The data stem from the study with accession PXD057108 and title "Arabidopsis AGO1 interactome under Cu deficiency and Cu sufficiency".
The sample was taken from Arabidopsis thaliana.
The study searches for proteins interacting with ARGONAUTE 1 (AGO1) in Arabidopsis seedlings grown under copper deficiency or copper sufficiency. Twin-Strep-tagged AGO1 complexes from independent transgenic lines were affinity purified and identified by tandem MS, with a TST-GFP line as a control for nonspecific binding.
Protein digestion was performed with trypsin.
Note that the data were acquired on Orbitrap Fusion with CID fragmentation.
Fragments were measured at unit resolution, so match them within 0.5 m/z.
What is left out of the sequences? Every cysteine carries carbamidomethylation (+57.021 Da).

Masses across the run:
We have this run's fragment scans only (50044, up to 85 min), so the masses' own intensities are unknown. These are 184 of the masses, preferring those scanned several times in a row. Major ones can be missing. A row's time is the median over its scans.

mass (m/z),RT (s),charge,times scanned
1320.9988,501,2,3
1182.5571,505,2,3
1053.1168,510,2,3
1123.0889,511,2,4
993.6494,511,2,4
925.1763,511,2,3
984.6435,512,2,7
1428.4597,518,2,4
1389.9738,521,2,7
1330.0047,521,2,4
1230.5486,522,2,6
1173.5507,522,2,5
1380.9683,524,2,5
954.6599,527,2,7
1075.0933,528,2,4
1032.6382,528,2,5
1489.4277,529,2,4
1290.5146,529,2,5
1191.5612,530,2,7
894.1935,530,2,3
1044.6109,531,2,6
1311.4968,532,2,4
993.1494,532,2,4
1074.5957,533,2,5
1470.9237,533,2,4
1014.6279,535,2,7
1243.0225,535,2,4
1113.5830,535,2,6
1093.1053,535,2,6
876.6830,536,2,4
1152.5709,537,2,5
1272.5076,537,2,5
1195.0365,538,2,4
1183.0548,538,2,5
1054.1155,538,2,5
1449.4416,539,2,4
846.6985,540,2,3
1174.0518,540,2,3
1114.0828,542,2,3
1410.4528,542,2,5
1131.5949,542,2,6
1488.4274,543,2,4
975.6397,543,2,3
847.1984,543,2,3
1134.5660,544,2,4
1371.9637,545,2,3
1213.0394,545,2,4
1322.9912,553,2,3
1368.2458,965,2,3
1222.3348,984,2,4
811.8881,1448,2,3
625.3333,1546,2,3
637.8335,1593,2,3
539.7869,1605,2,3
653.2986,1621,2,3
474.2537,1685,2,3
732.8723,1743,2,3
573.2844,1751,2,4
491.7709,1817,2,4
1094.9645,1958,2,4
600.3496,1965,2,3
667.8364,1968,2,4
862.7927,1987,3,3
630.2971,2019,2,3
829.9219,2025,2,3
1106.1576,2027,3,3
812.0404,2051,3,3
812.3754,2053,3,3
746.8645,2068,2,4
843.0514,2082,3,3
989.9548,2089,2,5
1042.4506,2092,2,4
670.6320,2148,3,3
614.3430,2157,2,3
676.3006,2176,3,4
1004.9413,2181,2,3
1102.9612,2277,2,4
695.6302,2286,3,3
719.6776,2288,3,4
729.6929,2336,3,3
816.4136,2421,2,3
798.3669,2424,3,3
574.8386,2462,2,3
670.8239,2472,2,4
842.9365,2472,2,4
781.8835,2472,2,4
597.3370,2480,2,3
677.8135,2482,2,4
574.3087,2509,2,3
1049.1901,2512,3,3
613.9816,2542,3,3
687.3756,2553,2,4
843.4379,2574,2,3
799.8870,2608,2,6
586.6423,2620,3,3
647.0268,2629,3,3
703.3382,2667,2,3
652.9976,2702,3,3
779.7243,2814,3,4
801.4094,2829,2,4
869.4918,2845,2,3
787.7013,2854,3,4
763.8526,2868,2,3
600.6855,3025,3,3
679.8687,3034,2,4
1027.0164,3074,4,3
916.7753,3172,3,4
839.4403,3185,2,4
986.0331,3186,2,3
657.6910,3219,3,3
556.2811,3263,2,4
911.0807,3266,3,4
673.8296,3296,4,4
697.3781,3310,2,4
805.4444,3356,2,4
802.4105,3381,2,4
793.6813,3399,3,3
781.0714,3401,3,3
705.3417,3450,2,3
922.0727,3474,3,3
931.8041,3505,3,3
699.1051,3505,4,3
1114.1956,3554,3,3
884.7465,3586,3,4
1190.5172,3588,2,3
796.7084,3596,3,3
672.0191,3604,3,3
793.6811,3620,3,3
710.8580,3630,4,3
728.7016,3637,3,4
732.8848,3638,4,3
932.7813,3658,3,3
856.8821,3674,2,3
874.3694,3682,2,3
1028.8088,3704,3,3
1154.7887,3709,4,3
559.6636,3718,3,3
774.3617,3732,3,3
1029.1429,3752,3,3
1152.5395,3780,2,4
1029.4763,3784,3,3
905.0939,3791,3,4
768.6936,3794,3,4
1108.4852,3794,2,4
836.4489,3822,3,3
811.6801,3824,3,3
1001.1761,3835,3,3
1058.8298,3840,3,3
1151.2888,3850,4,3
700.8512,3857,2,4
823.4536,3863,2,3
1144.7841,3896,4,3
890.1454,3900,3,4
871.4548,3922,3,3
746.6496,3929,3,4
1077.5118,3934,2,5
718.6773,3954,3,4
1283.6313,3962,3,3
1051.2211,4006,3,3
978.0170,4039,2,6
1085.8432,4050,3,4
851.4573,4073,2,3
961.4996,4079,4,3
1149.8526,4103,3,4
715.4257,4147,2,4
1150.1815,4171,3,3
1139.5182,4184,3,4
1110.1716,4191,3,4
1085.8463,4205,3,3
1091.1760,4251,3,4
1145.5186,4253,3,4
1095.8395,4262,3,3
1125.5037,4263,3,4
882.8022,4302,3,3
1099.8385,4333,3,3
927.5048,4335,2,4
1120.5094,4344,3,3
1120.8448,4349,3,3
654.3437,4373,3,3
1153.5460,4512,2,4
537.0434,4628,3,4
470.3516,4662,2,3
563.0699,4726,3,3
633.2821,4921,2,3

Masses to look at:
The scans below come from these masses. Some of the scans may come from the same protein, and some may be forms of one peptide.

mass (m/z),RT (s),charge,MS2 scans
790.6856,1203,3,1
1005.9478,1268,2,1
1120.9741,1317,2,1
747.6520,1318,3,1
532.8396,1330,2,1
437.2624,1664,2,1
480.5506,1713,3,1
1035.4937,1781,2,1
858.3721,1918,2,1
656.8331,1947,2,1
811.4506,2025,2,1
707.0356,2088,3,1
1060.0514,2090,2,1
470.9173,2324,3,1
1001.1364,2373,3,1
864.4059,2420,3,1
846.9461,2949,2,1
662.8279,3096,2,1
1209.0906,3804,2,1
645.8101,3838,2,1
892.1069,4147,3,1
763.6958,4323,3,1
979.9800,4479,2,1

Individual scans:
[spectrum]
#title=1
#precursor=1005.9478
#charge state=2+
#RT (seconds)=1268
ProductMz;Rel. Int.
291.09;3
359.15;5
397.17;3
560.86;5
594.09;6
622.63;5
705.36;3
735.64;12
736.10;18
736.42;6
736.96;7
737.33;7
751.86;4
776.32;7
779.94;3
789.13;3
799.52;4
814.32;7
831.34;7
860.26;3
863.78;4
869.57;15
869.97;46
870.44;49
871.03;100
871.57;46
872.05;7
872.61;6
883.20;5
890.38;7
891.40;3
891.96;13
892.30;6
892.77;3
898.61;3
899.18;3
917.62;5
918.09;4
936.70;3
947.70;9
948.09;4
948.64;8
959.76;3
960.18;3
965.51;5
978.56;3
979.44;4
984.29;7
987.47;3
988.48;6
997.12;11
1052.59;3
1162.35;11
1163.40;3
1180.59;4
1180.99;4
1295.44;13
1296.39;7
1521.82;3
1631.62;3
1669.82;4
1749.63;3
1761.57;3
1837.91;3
Proposed peptide: TLSGNDKDQSGGEEETTSR (90%)
Source protein: Splicing factor-like protein 1 (SF1, Q9LU44)
Interpreted peaks:
359.15,b4
705.36,y6-NH3
814.32,b8-NH3
831.34,b8
965.51,y9
997.12,parent-H2O(2+)
1052.59,y10
1162.35,y11-H2O
1180.59,y11
1295.44,y12
1296.39,y12 M+1
1631.62,b16-NH3
1749.63,b17

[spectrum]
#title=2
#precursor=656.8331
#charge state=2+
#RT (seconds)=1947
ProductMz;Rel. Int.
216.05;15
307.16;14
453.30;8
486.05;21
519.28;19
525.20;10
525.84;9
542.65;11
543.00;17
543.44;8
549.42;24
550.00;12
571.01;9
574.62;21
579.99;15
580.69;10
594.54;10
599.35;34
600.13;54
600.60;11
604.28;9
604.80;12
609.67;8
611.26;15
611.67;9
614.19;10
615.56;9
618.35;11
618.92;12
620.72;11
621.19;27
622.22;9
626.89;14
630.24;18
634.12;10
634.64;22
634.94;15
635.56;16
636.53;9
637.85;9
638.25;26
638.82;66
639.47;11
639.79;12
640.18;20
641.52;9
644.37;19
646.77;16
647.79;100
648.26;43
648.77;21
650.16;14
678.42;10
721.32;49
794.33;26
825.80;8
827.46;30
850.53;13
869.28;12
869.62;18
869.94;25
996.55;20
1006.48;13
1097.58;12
Proposed peptide: TNTFKSDVLCK (99%)
Source protein: Splicing factor-like protein 1 (SF1, Q9LU44)
Interpreted peaks:
216.05,b2
307.16,y2
519.28,y4
549.42,y9(2+)
647.79,parent-H2O(2+)
721.32,y6
794.33,b7
996.55,y8
1006.48,b9
1097.58,y9

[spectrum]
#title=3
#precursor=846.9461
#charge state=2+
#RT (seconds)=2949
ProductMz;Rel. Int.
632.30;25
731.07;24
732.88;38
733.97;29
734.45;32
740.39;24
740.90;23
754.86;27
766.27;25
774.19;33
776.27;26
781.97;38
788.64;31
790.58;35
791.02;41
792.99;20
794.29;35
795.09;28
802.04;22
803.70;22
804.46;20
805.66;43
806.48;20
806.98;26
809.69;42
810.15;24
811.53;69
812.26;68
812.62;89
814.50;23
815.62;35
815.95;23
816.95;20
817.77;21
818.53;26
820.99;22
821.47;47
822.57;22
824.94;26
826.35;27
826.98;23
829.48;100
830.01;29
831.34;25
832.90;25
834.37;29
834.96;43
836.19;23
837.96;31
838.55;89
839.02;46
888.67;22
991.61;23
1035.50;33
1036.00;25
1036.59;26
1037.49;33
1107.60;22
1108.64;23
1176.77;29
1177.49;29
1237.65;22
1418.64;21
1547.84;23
Proposed peptide: LTIEEATFRDIQEK (90%)
Source protein: Calcium-binding EF hand family protein (AN1_LOCUS2300, A0A654ECX6)
Interpreted peaks:
632.30,y5
740.39,b7-H2O
774.19,b13(2+)
788.64,y6
790.58,y13(2+)
837.96,parent-H2O(2+)
1107.60,y9
1176.77,b10

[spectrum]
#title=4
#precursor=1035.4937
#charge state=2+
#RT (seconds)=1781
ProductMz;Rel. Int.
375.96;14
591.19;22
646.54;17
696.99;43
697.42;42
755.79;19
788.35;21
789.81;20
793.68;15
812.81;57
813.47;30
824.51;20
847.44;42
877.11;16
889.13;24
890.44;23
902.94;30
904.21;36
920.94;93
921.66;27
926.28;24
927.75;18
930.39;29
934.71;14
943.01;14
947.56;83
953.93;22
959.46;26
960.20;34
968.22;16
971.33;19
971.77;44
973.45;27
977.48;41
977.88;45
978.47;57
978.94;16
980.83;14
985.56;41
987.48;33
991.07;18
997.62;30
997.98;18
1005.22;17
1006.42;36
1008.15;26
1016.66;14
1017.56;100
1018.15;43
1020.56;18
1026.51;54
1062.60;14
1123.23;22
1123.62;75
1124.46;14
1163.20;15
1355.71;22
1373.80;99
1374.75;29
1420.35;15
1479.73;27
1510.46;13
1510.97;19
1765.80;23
Proposed peptide: ICGDGGHPTIDCPVKGTTGK (90%)
Source protein: Splicing factor-like protein 1 (SF1, Q9LU44)
Interpreted peaks:
591.19,y6
697.42,b7
812.81,y16(2+)
947.56,y9
1026.51,parent-H2O(2+)
1062.60,y10
1123.62,b11
1124.46,b11 M+1
1355.71,y13-H2O
1373.80,y13
1374.75,y13 M+1
1479.73,b14
1510.97,y14
1765.80,b17

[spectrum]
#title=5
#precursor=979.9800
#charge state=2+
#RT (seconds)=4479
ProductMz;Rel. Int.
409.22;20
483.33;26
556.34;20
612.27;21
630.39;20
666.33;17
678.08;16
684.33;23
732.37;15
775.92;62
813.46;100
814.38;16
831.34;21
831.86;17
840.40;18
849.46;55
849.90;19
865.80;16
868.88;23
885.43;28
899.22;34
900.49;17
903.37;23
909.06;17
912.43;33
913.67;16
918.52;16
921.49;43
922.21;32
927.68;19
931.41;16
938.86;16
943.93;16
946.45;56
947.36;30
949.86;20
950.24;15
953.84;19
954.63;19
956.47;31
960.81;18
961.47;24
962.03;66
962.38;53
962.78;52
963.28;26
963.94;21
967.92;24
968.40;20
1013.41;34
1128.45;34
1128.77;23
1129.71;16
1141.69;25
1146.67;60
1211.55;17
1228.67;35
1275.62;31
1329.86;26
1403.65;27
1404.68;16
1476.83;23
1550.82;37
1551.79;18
Proposed peptide: TAPNVFTSQSIEQFFGSV (99%)
Source protein: Peroxisome biogenesis protein 22 (PEX22, Q9LSX7)
Interpreted peaks:
409.22,y4
483.33,b5
556.34,y5
612.27,b6-H2O
630.39,b6
666.33,y6-H2O
684.33,y6
813.46,y7
814.38,y7 M+1
946.45,b9
947.36,b9 M+1
1013.41,y9
1128.77,b11-H2O
1129.71,b11-H2O M+1
1141.69,y10
1146.67,b11
1211.55,y11-NH3
1228.67,y11
1275.62,b12
1329.86,y12
1403.65,b13
1404.68,b13 M+1
1476.83,y13
1550.82,b14
1551.79,b14 M+1

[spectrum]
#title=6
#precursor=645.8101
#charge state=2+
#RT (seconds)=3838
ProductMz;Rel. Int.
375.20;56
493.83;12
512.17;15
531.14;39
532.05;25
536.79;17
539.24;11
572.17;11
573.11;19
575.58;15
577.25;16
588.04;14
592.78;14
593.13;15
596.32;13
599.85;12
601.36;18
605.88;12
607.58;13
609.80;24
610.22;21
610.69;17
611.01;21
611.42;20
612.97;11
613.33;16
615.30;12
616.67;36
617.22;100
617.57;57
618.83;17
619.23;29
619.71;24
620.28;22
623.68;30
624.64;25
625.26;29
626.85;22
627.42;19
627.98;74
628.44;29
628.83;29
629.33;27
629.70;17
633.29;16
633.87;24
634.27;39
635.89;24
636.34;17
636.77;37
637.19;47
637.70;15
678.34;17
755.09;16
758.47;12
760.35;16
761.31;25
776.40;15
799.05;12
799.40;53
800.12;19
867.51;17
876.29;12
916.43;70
Proposed peptide: (-17.03)-QPFEQFGVAER (85%)
Source protein: Ethylene-insensitive protein 2 (EIN2, Q9S814)
Interpreted peaks:
375.20,y3
531.14,y5
613.33,b5
637.19,parent-H2O(2+)
678.34,y6
760.35,b6
799.40,b7-H2O
916.43,b8

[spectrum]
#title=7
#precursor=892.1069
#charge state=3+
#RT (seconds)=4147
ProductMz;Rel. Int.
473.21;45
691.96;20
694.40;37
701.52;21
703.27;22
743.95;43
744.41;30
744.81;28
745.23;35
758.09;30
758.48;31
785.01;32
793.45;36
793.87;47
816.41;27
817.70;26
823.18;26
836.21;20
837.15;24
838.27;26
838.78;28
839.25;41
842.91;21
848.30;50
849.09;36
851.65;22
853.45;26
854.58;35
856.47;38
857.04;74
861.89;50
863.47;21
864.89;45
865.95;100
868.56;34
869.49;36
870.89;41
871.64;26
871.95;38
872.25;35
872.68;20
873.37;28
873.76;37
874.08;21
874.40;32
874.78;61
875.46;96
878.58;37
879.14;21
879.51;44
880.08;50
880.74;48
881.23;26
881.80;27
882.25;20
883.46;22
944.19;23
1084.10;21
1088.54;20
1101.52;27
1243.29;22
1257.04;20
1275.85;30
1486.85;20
Proposed peptide: unidentified

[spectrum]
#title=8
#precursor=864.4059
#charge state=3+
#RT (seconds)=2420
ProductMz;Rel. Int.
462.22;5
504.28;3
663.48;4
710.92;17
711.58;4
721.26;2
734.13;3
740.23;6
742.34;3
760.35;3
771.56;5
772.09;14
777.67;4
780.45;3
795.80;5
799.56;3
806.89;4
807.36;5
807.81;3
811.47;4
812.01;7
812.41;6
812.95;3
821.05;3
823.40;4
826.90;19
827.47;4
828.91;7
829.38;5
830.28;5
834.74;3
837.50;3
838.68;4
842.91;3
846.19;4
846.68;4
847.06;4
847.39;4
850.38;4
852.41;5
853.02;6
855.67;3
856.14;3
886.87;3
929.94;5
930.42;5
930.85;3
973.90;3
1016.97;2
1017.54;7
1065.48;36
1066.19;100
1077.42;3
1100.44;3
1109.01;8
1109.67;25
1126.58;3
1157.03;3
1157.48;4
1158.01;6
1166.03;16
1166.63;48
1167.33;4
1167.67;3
Proposed peptide: IFNSPSSSDSEDSSTRAPPPPYPR (90%)
Source protein: Gb|AAF19572.1 (Q9FF64)
Interpreted peaks:
462.22,b4
710.92,y20(3+)
823.40,y7
826.90,y23(3+)
1065.48,y20(2+)
1166.03,y22(2+)

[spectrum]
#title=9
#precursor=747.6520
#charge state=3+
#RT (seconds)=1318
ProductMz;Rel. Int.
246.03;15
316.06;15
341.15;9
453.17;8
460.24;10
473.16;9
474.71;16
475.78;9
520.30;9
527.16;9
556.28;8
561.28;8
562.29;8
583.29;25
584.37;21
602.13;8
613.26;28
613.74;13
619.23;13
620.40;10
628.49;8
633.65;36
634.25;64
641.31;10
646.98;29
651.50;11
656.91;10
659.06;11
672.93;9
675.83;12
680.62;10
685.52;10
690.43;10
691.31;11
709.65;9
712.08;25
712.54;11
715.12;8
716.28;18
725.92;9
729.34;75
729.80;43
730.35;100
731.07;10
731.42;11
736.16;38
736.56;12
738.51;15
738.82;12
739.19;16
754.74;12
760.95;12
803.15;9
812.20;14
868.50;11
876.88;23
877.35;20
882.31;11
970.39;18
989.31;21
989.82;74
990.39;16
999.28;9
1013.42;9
Proposed peptide: QSSGEEDSEQSEGKTSDVDAR (90%)
Source protein: Calcium-binding EF hand family protein (AN1_LOCUS2300, A0A654ECX6)
Interpreted peaks:
246.03,y2
460.24,y4
474.71,y13(3+) or y9(2+)
675.83,b13(2+)
716.28,b7-NH3
876.88,y16(2+)
1013.42,y19(2+)

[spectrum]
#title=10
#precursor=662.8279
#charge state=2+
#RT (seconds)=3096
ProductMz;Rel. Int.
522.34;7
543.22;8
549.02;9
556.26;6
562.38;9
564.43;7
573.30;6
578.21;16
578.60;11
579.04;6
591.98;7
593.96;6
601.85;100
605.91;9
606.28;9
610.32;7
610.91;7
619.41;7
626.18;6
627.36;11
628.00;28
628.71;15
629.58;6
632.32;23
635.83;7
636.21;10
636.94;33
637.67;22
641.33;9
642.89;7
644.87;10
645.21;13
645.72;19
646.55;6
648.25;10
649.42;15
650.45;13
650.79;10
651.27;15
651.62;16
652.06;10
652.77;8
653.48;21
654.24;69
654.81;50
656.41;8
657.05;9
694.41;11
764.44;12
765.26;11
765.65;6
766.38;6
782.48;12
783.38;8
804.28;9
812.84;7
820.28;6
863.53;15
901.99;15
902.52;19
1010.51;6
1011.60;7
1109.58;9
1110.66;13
Proposed peptide: SQVEVMEFEVK (99%)
Source protein: Transmembrane emp24 domain-containing protein p24delta10 (At1g69460, Q8VY92)
Interpreted peaks:
522.34,y4
543.22,b5
619.41,y10(2+)
651.27,y5
654.24,parent-H2O(2+)
654.81,parent-NH3(2+)
656.41,b6-H2O
764.44,y6-H2O
782.48,y6
863.53,y7-H2O
1010.51,y8
1109.58,y9

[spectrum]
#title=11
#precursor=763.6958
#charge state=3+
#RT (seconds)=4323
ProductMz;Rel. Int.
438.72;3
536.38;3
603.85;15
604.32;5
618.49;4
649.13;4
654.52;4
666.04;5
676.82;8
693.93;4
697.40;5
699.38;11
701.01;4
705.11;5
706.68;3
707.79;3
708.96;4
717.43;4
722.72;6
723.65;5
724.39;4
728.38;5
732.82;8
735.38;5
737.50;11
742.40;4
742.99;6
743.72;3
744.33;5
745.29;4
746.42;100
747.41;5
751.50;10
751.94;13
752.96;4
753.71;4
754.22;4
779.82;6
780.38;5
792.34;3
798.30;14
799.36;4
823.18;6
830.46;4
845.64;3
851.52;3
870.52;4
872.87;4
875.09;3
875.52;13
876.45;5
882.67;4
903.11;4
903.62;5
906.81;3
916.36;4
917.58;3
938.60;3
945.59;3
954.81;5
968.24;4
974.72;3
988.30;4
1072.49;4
Proposed peptide: SFFDDSVPSTPAYPGNLFAEK (90%)
Source protein: Calcium-binding EF hand family protein (AN1_LOCUS2300, A0A654ECX6)
Interpreted peaks:
603.85,y11(2+)
699.38,b6
737.50,y14-H2O(2+)
746.42,y14(2+)
798.30,b7
799.36,b7 M+1
875.52,y8
876.45,y8 M+1

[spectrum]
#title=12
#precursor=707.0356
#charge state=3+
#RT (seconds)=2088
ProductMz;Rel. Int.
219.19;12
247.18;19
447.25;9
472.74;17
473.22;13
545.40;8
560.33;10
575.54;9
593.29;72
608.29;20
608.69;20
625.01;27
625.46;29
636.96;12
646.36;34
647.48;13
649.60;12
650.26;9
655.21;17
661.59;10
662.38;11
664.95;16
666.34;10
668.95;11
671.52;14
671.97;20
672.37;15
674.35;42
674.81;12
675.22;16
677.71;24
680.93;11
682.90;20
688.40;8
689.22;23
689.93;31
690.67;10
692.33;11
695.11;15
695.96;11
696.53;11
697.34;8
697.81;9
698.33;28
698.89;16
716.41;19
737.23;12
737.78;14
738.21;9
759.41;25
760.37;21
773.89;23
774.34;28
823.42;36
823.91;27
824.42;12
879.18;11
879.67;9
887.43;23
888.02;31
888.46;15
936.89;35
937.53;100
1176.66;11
Proposed peptide: VFVQVDTDRDGKITGNQAR (99%)
Source protein: Calcium-binding EF hand family protein (AN1_LOCUS2300, A0A654ECX6)
Interpreted peaks:
219.19,a2
247.18,b2
472.74,y9(2+)
545.40,y5 or a5
608.69,y11(2+)
646.36,y6
647.48,y6 M+1
666.34,y12(2+)
671.97,b12-H2O(2+)
674.35,y18(3+)
680.93,b12(2+)
688.40,b6
716.41,y13(2+)
737.78,b13(2+)
759.41,y7
774.34,y14(2+)
823.42,y15(2+)
887.43,y8 or y16(2+)
936.89,y17(2+)

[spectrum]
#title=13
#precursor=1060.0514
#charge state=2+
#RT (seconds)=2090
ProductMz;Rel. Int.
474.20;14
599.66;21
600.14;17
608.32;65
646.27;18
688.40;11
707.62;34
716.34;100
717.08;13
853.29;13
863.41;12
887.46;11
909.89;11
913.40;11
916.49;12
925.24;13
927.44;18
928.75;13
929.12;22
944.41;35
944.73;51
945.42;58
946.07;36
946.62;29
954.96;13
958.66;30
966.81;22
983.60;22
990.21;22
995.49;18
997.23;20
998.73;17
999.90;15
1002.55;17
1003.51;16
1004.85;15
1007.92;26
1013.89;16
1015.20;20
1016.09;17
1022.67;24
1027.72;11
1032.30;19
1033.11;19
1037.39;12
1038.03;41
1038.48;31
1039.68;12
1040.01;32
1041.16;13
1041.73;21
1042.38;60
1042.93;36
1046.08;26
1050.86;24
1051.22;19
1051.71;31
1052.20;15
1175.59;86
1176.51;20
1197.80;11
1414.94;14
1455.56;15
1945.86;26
Same neutral mass as scan 12, in a different charge state and at about the same time. The peaks in common include scan 12's b6, y6, y11(2+) and y13(2+).
Proposed peptide: VFVQVDTDRDGKITGNQAR (90%)
Source protein: Calcium-binding EF hand family protein (AN1_LOCUS2300, A0A654ECX6)
Interpreted peaks:
474.20,b4
608.32,y11(2+)
646.27,y6
688.40,b6
707.62,y13-H2O(2+)
716.34,y13(2+)
887.46,y8 or b8-NH3
927.44,y9-NH3
944.73,y9
1050.86,parent-H2O(2+)
1175.59,b10
1176.51,b10 M+1

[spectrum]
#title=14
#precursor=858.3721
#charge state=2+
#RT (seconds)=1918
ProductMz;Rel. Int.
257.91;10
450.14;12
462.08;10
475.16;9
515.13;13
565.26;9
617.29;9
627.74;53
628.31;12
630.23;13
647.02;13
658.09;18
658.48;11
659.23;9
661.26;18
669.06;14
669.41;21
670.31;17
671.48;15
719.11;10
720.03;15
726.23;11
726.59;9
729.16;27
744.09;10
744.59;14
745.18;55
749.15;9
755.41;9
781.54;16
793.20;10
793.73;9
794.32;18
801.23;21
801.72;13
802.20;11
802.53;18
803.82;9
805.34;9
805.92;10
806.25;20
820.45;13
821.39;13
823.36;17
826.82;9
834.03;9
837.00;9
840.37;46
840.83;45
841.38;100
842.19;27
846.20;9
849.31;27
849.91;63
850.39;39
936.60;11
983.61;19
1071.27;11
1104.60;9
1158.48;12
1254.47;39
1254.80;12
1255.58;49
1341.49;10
Proposed peptide: IFNSPSSSDSEDSSTR (99%)
Source protein: Gb|AAF19572.1 (Q9FF64)
Interpreted peaks:
450.14,y4
565.26,y5
627.74,y12(2+)
781.54,y7
820.45,b8
983.61,y9
1254.47,y12

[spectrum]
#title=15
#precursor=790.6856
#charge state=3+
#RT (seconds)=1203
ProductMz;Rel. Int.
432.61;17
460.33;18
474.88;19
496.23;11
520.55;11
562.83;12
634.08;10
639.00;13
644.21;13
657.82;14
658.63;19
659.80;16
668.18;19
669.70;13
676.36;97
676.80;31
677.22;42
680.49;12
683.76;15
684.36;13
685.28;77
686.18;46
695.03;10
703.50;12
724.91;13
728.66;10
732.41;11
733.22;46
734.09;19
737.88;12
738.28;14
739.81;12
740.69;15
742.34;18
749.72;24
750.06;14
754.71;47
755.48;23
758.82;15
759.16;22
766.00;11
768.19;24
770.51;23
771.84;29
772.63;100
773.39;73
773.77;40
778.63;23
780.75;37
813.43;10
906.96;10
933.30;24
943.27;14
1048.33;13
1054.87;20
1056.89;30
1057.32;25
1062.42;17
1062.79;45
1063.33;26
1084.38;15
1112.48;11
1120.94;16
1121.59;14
Proposed peptide: KQSSGEEDSEQSEGKTSDVDAR as its M+1 isotope (65%)
Source protein: Calcium-binding EF hand family protein (AN1_LOCUS2300, A0A654ECX6), if the peptide is right
Interpreted peaks:
460.33,y4
676.36,y19(3+)
739.81,b14(2+)
754.71,y14(2+)
1056.89,y20(2+)
1062.79,b20(2+)
1120.94,y21(2+)

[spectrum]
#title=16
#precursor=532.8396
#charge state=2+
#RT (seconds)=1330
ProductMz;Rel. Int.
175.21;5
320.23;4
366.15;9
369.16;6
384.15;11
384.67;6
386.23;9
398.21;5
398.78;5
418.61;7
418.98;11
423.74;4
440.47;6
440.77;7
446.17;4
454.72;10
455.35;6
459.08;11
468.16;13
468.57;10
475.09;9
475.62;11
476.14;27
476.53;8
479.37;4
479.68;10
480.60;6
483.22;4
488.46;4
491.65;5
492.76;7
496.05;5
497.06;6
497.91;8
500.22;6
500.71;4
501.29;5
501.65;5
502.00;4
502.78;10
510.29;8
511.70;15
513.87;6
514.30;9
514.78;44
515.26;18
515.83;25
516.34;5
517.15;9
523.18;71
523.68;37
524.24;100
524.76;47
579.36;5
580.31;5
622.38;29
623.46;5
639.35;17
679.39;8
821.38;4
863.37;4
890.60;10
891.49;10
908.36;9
Proposed peptide: IAIKPRPNR (99%)
Source protein: Gb|AAF19572.1 (Q9FF64)
Interpreted peaks:
175.21,y1
320.23,y5(2+)
369.16,y3-NH3
386.23,y3
440.77,y7(2+)
524.24,parent-H2O(2+)
524.76,parent-NH3(2+)
622.38,y5-NH3
623.46,y5-NH3 M+1
639.35,y5
679.39,b6
890.60,b8

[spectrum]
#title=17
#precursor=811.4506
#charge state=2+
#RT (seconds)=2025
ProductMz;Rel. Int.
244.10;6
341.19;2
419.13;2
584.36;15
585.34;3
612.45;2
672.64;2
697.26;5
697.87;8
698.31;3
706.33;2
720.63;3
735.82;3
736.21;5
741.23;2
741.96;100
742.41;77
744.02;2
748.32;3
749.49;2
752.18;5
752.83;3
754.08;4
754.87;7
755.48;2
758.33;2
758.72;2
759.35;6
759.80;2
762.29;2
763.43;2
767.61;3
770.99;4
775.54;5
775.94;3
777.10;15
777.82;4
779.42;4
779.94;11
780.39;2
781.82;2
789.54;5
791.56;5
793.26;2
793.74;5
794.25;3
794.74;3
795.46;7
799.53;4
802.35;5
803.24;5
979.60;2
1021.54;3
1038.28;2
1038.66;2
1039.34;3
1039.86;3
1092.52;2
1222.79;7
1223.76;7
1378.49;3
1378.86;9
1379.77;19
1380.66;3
Proposed peptide: VSNVPSNQLVPKDPK (90%)
Source protein: Calcium-binding EF hand family protein (AN1_LOCUS2300, A0A654ECX6)
Interpreted peaks:
244.10,y2
341.19,y3-H2O
584.36,b6 or y5
779.42,y7-NH3
1222.79,y11
1378.86,b13

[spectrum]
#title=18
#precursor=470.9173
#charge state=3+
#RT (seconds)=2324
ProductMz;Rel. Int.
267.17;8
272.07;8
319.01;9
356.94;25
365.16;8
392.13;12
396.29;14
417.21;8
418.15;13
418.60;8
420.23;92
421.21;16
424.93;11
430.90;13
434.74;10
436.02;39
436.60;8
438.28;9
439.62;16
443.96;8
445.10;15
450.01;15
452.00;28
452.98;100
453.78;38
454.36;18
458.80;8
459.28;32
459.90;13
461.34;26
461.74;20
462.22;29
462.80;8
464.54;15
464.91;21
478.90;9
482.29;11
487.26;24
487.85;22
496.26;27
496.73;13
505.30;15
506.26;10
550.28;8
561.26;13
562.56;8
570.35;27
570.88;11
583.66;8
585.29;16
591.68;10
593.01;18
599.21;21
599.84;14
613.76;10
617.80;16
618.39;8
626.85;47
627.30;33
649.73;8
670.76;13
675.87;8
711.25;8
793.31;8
Proposed peptide: ASLTRFDSIGSTR (99%)
Source protein: Calcium-binding EF hand family protein (AN1_LOCUS2300, A0A654ECX6)
Interpreted peaks:
272.07,b3
396.29,b7(2+)
420.23,y4
421.21,y4 M+1
496.26,b9(2+)
570.35,y10(2+)
626.85,y11(2+)

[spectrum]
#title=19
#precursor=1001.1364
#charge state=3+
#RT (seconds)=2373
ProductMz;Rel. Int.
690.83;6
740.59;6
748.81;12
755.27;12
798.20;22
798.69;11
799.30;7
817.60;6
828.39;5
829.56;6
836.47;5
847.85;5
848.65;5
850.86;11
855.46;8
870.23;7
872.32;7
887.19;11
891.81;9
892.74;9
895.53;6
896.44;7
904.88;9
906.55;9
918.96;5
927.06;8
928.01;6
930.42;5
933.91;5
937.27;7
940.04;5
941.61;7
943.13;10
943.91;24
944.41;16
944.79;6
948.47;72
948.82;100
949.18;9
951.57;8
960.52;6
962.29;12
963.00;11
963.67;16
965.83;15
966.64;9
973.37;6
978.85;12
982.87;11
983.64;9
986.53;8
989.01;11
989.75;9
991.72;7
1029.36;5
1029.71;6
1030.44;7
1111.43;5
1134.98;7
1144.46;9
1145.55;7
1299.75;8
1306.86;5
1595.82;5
Proposed peptide: HNTACPSRNETEVVVNYNSNPVDVER as its M+1 isotope (75%)
Source protein: Gb|AAF19572.1 (Q9FF64), if the peptide is right
Interpreted peaks:
748.81,b13(2+)
798.20,b14(2+)
828.39,y7
847.85,b15(2+)
904.88,b16(2+)
943.13,b25(3+)
986.53,b17(2+)
1029.36,y9
1144.46,b20(2+)
1299.75,b23(2+)
1595.82,b14

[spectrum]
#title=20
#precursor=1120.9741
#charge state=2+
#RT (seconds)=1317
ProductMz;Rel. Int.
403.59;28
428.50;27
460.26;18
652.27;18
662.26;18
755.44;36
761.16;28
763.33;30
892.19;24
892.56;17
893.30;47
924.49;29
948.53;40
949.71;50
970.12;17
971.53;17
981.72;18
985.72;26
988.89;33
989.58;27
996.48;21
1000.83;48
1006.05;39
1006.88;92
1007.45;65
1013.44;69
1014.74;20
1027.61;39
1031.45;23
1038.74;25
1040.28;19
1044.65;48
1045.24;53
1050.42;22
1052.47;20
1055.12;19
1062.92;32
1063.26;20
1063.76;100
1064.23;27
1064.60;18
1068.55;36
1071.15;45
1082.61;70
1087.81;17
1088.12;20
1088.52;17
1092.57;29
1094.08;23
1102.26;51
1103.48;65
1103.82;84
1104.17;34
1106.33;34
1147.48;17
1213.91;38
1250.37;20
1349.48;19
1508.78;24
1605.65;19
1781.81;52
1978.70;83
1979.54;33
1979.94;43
Proposed peptide: QSSGEEDSEQSEGKTSDVDAR (90%)
Source protein: Calcium-binding EF hand family protein (AN1_LOCUS2300, A0A654ECX6)
Interpreted peaks:
460.26,y4
662.26,y6
763.33,y7
948.53,y9
970.12,y18(2+)
1013.44,y19(2+)
1147.48,b11-NH3
1508.78,y14
1605.65,y15-H2O
1781.81,b17

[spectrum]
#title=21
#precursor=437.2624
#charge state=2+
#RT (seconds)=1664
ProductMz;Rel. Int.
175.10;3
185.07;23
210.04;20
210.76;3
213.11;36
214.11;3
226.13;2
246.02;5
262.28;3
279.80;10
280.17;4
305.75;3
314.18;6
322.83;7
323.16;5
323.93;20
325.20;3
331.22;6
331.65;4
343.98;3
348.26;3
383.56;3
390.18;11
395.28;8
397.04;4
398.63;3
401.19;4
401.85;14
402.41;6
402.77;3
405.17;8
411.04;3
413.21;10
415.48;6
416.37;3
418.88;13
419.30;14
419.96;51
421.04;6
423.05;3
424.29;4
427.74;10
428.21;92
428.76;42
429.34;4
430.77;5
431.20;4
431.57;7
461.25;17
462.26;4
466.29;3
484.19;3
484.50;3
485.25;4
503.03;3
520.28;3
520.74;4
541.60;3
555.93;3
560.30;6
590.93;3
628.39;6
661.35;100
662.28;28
Proposed peptide: LVTVAQSR (99%)
Source protein: Calcium-binding EF hand family protein (AN1_LOCUS2300, A0A654ECX6)
Interpreted peaks:
175.10,y1
185.07,a2
213.11,b2
314.18,b3
390.18,y3
395.28,b4-H2O
413.21,b4
428.21,parent-H2O(2+)
461.25,y4
462.26,y4 M+1
466.29,b5-H2O
484.19,b5
560.30,y5
661.35,y6
662.28,y6 M+1

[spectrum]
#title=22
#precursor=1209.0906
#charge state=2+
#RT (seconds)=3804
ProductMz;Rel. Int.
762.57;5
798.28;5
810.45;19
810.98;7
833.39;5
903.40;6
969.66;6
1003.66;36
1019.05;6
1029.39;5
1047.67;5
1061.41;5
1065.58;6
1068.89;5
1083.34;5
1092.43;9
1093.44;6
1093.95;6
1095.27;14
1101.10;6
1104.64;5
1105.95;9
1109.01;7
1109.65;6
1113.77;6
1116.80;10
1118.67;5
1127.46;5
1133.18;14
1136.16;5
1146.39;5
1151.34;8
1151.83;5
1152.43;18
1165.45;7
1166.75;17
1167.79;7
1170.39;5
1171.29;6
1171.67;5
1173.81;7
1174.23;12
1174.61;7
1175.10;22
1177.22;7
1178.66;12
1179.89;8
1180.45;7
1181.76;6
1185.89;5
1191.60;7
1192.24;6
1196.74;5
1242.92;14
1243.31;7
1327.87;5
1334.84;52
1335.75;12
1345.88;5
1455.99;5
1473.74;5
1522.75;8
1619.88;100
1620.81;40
Proposed peptide: SFFDDSVPSTPAYPGNLFAEKK (90%)
Source protein: Calcium-binding EF hand family protein (AN1_LOCUS2300, A0A654ECX6)
Interpreted peaks:
810.45,y15(2+)
1003.66,y9
1065.58,b10-H2O
1092.43,y20(2+)
1166.75,y10
1167.79,y10 M+1
1334.84,y12
1335.75,y12 M+1
1619.88,y15
1620.81,y15 M+1

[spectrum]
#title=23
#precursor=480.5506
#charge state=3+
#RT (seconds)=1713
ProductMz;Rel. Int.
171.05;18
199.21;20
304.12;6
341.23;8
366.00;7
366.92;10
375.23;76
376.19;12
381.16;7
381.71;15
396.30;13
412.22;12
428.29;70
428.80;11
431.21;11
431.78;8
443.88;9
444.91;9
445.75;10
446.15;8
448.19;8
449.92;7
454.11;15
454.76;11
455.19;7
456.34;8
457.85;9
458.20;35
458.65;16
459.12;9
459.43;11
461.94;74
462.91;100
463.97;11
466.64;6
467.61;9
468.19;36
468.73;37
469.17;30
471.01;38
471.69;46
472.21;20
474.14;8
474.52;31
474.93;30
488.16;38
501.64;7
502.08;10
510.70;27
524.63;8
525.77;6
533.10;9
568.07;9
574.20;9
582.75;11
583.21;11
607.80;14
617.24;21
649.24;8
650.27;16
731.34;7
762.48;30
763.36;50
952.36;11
Proposed peptide: CDNRYNEIAER (99%)
Source protein: Calcium-binding EF hand family protein (AN1_LOCUS2300, A0A654ECX6)
Interpreted peaks:
304.12,y2
366.00,y6(2+)
375.23,y3
376.19,y3 M+1
412.22,b6(2+)
448.19,y7(2+)
474.52,parent-H2O(3+)
488.16,y4
533.10,b8(2+)
583.21,y9(2+)
617.24,y5
731.34,y6
952.36,b7

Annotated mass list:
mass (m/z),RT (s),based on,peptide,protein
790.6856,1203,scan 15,KQSSGEEDSEQSEGKTSDVDAR as its M+1 isotope (uncertain),"Calcium-binding EF hand family protein (A0A654ECX6), if the peptide is right"
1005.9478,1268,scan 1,TLSGNDKDQSGGEEETTSR,SF1
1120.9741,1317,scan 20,QSSGEEDSEQSEGKTSDVDAR,Calcium-binding EF hand family protein (A0A654ECX6)
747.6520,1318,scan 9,QSSGEEDSEQSEGKTSDVDAR,Calcium-binding EF hand family protein (A0A654ECX6)
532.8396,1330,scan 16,IAIKPRPNR,Gb|AAF19572.1 (Q9FF64)
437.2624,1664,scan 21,LVTVAQSR,Calcium-binding EF hand family protein (A0A654ECX6)
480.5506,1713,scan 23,CDNRYNEIAER,Calcium-binding EF hand family protein (A0A654ECX6)
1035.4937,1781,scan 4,ICGDGGHPTIDCPVKGTTGK,SF1
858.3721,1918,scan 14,IFNSPSSSDSEDSSTR,Gb|AAF19572.1 (Q9FF64)
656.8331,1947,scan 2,TNTFKSDVLCK,SF1
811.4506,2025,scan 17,VSNVPSNQLVPKDPK,Calcium-binding EF hand family protein (A0A654ECX6)
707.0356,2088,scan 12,VFVQVDTDRDGKITGNQAR,Calcium-binding EF hand family protein (A0A654ECX6)
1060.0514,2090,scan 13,VFVQVDTDRDGKITGNQAR,Calcium-binding EF hand family protein (A0A654ECX6)
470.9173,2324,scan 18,ASLTRFDSIGSTR,Calcium-binding EF hand family protein (A0A654ECX6)
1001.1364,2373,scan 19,HNTACPSRNETEVVVNYNSNPVDVER as its M+1 isotope (uncertain),"Gb|AAF19572.1 (Q9FF64), if the peptide is right"
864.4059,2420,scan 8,IFNSPSSSDSEDSSTRAPPPPYPR,Gb|AAF19572.1 (Q9FF64)
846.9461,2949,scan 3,LTIEEATFRDIQEK,Calcium-binding EF hand family protein (A0A654ECX6)
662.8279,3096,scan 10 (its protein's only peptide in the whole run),SQVEVMEFEVK,At1g69460 (rests on one peptide)
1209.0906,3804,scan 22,SFFDDSVPSTPAYPGNLFAEKK,Calcium-binding EF hand family protein (A0A654ECX6)
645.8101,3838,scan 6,(-17.03)-QPFEQFGVAER,EIN2
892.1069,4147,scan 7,not assigned,-
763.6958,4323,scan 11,SFFDDSVPSTPAYPGNLFAEK,Calcium-binding EF hand family protein (A0A654ECX6)
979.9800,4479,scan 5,TAPNVFTSQSIEQFFGSV,PEX22

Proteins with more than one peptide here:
- Scans 1, 2 and 4: 3 peptides of Splicing factor-like protein 1 (SF1, Q9LU44). These scans cover residues 75-93 and 380-410 of its 804 residues.
- Scans 3, 9, 11, 12, 13, 17, 18, 20, 21, 22 and 23: 9 peptides of Calcium-binding EF hand family protein (AN1_LOCUS2300, A0A654ECX6). These scans cover residues 73-80, 269-283, 431-449, 669-679, 708-721, 857-877, 1027-1048 and 1195-1207 of its 1248 residues. Scan 15 may belong here too.
- Scans 8, 14 and 16: 3 peptides of Gb|AAF19572.1 (Q9FF64). These scans cover residues 121-129 and 162-185 of its 343 residues. Scan 19 may belong here too.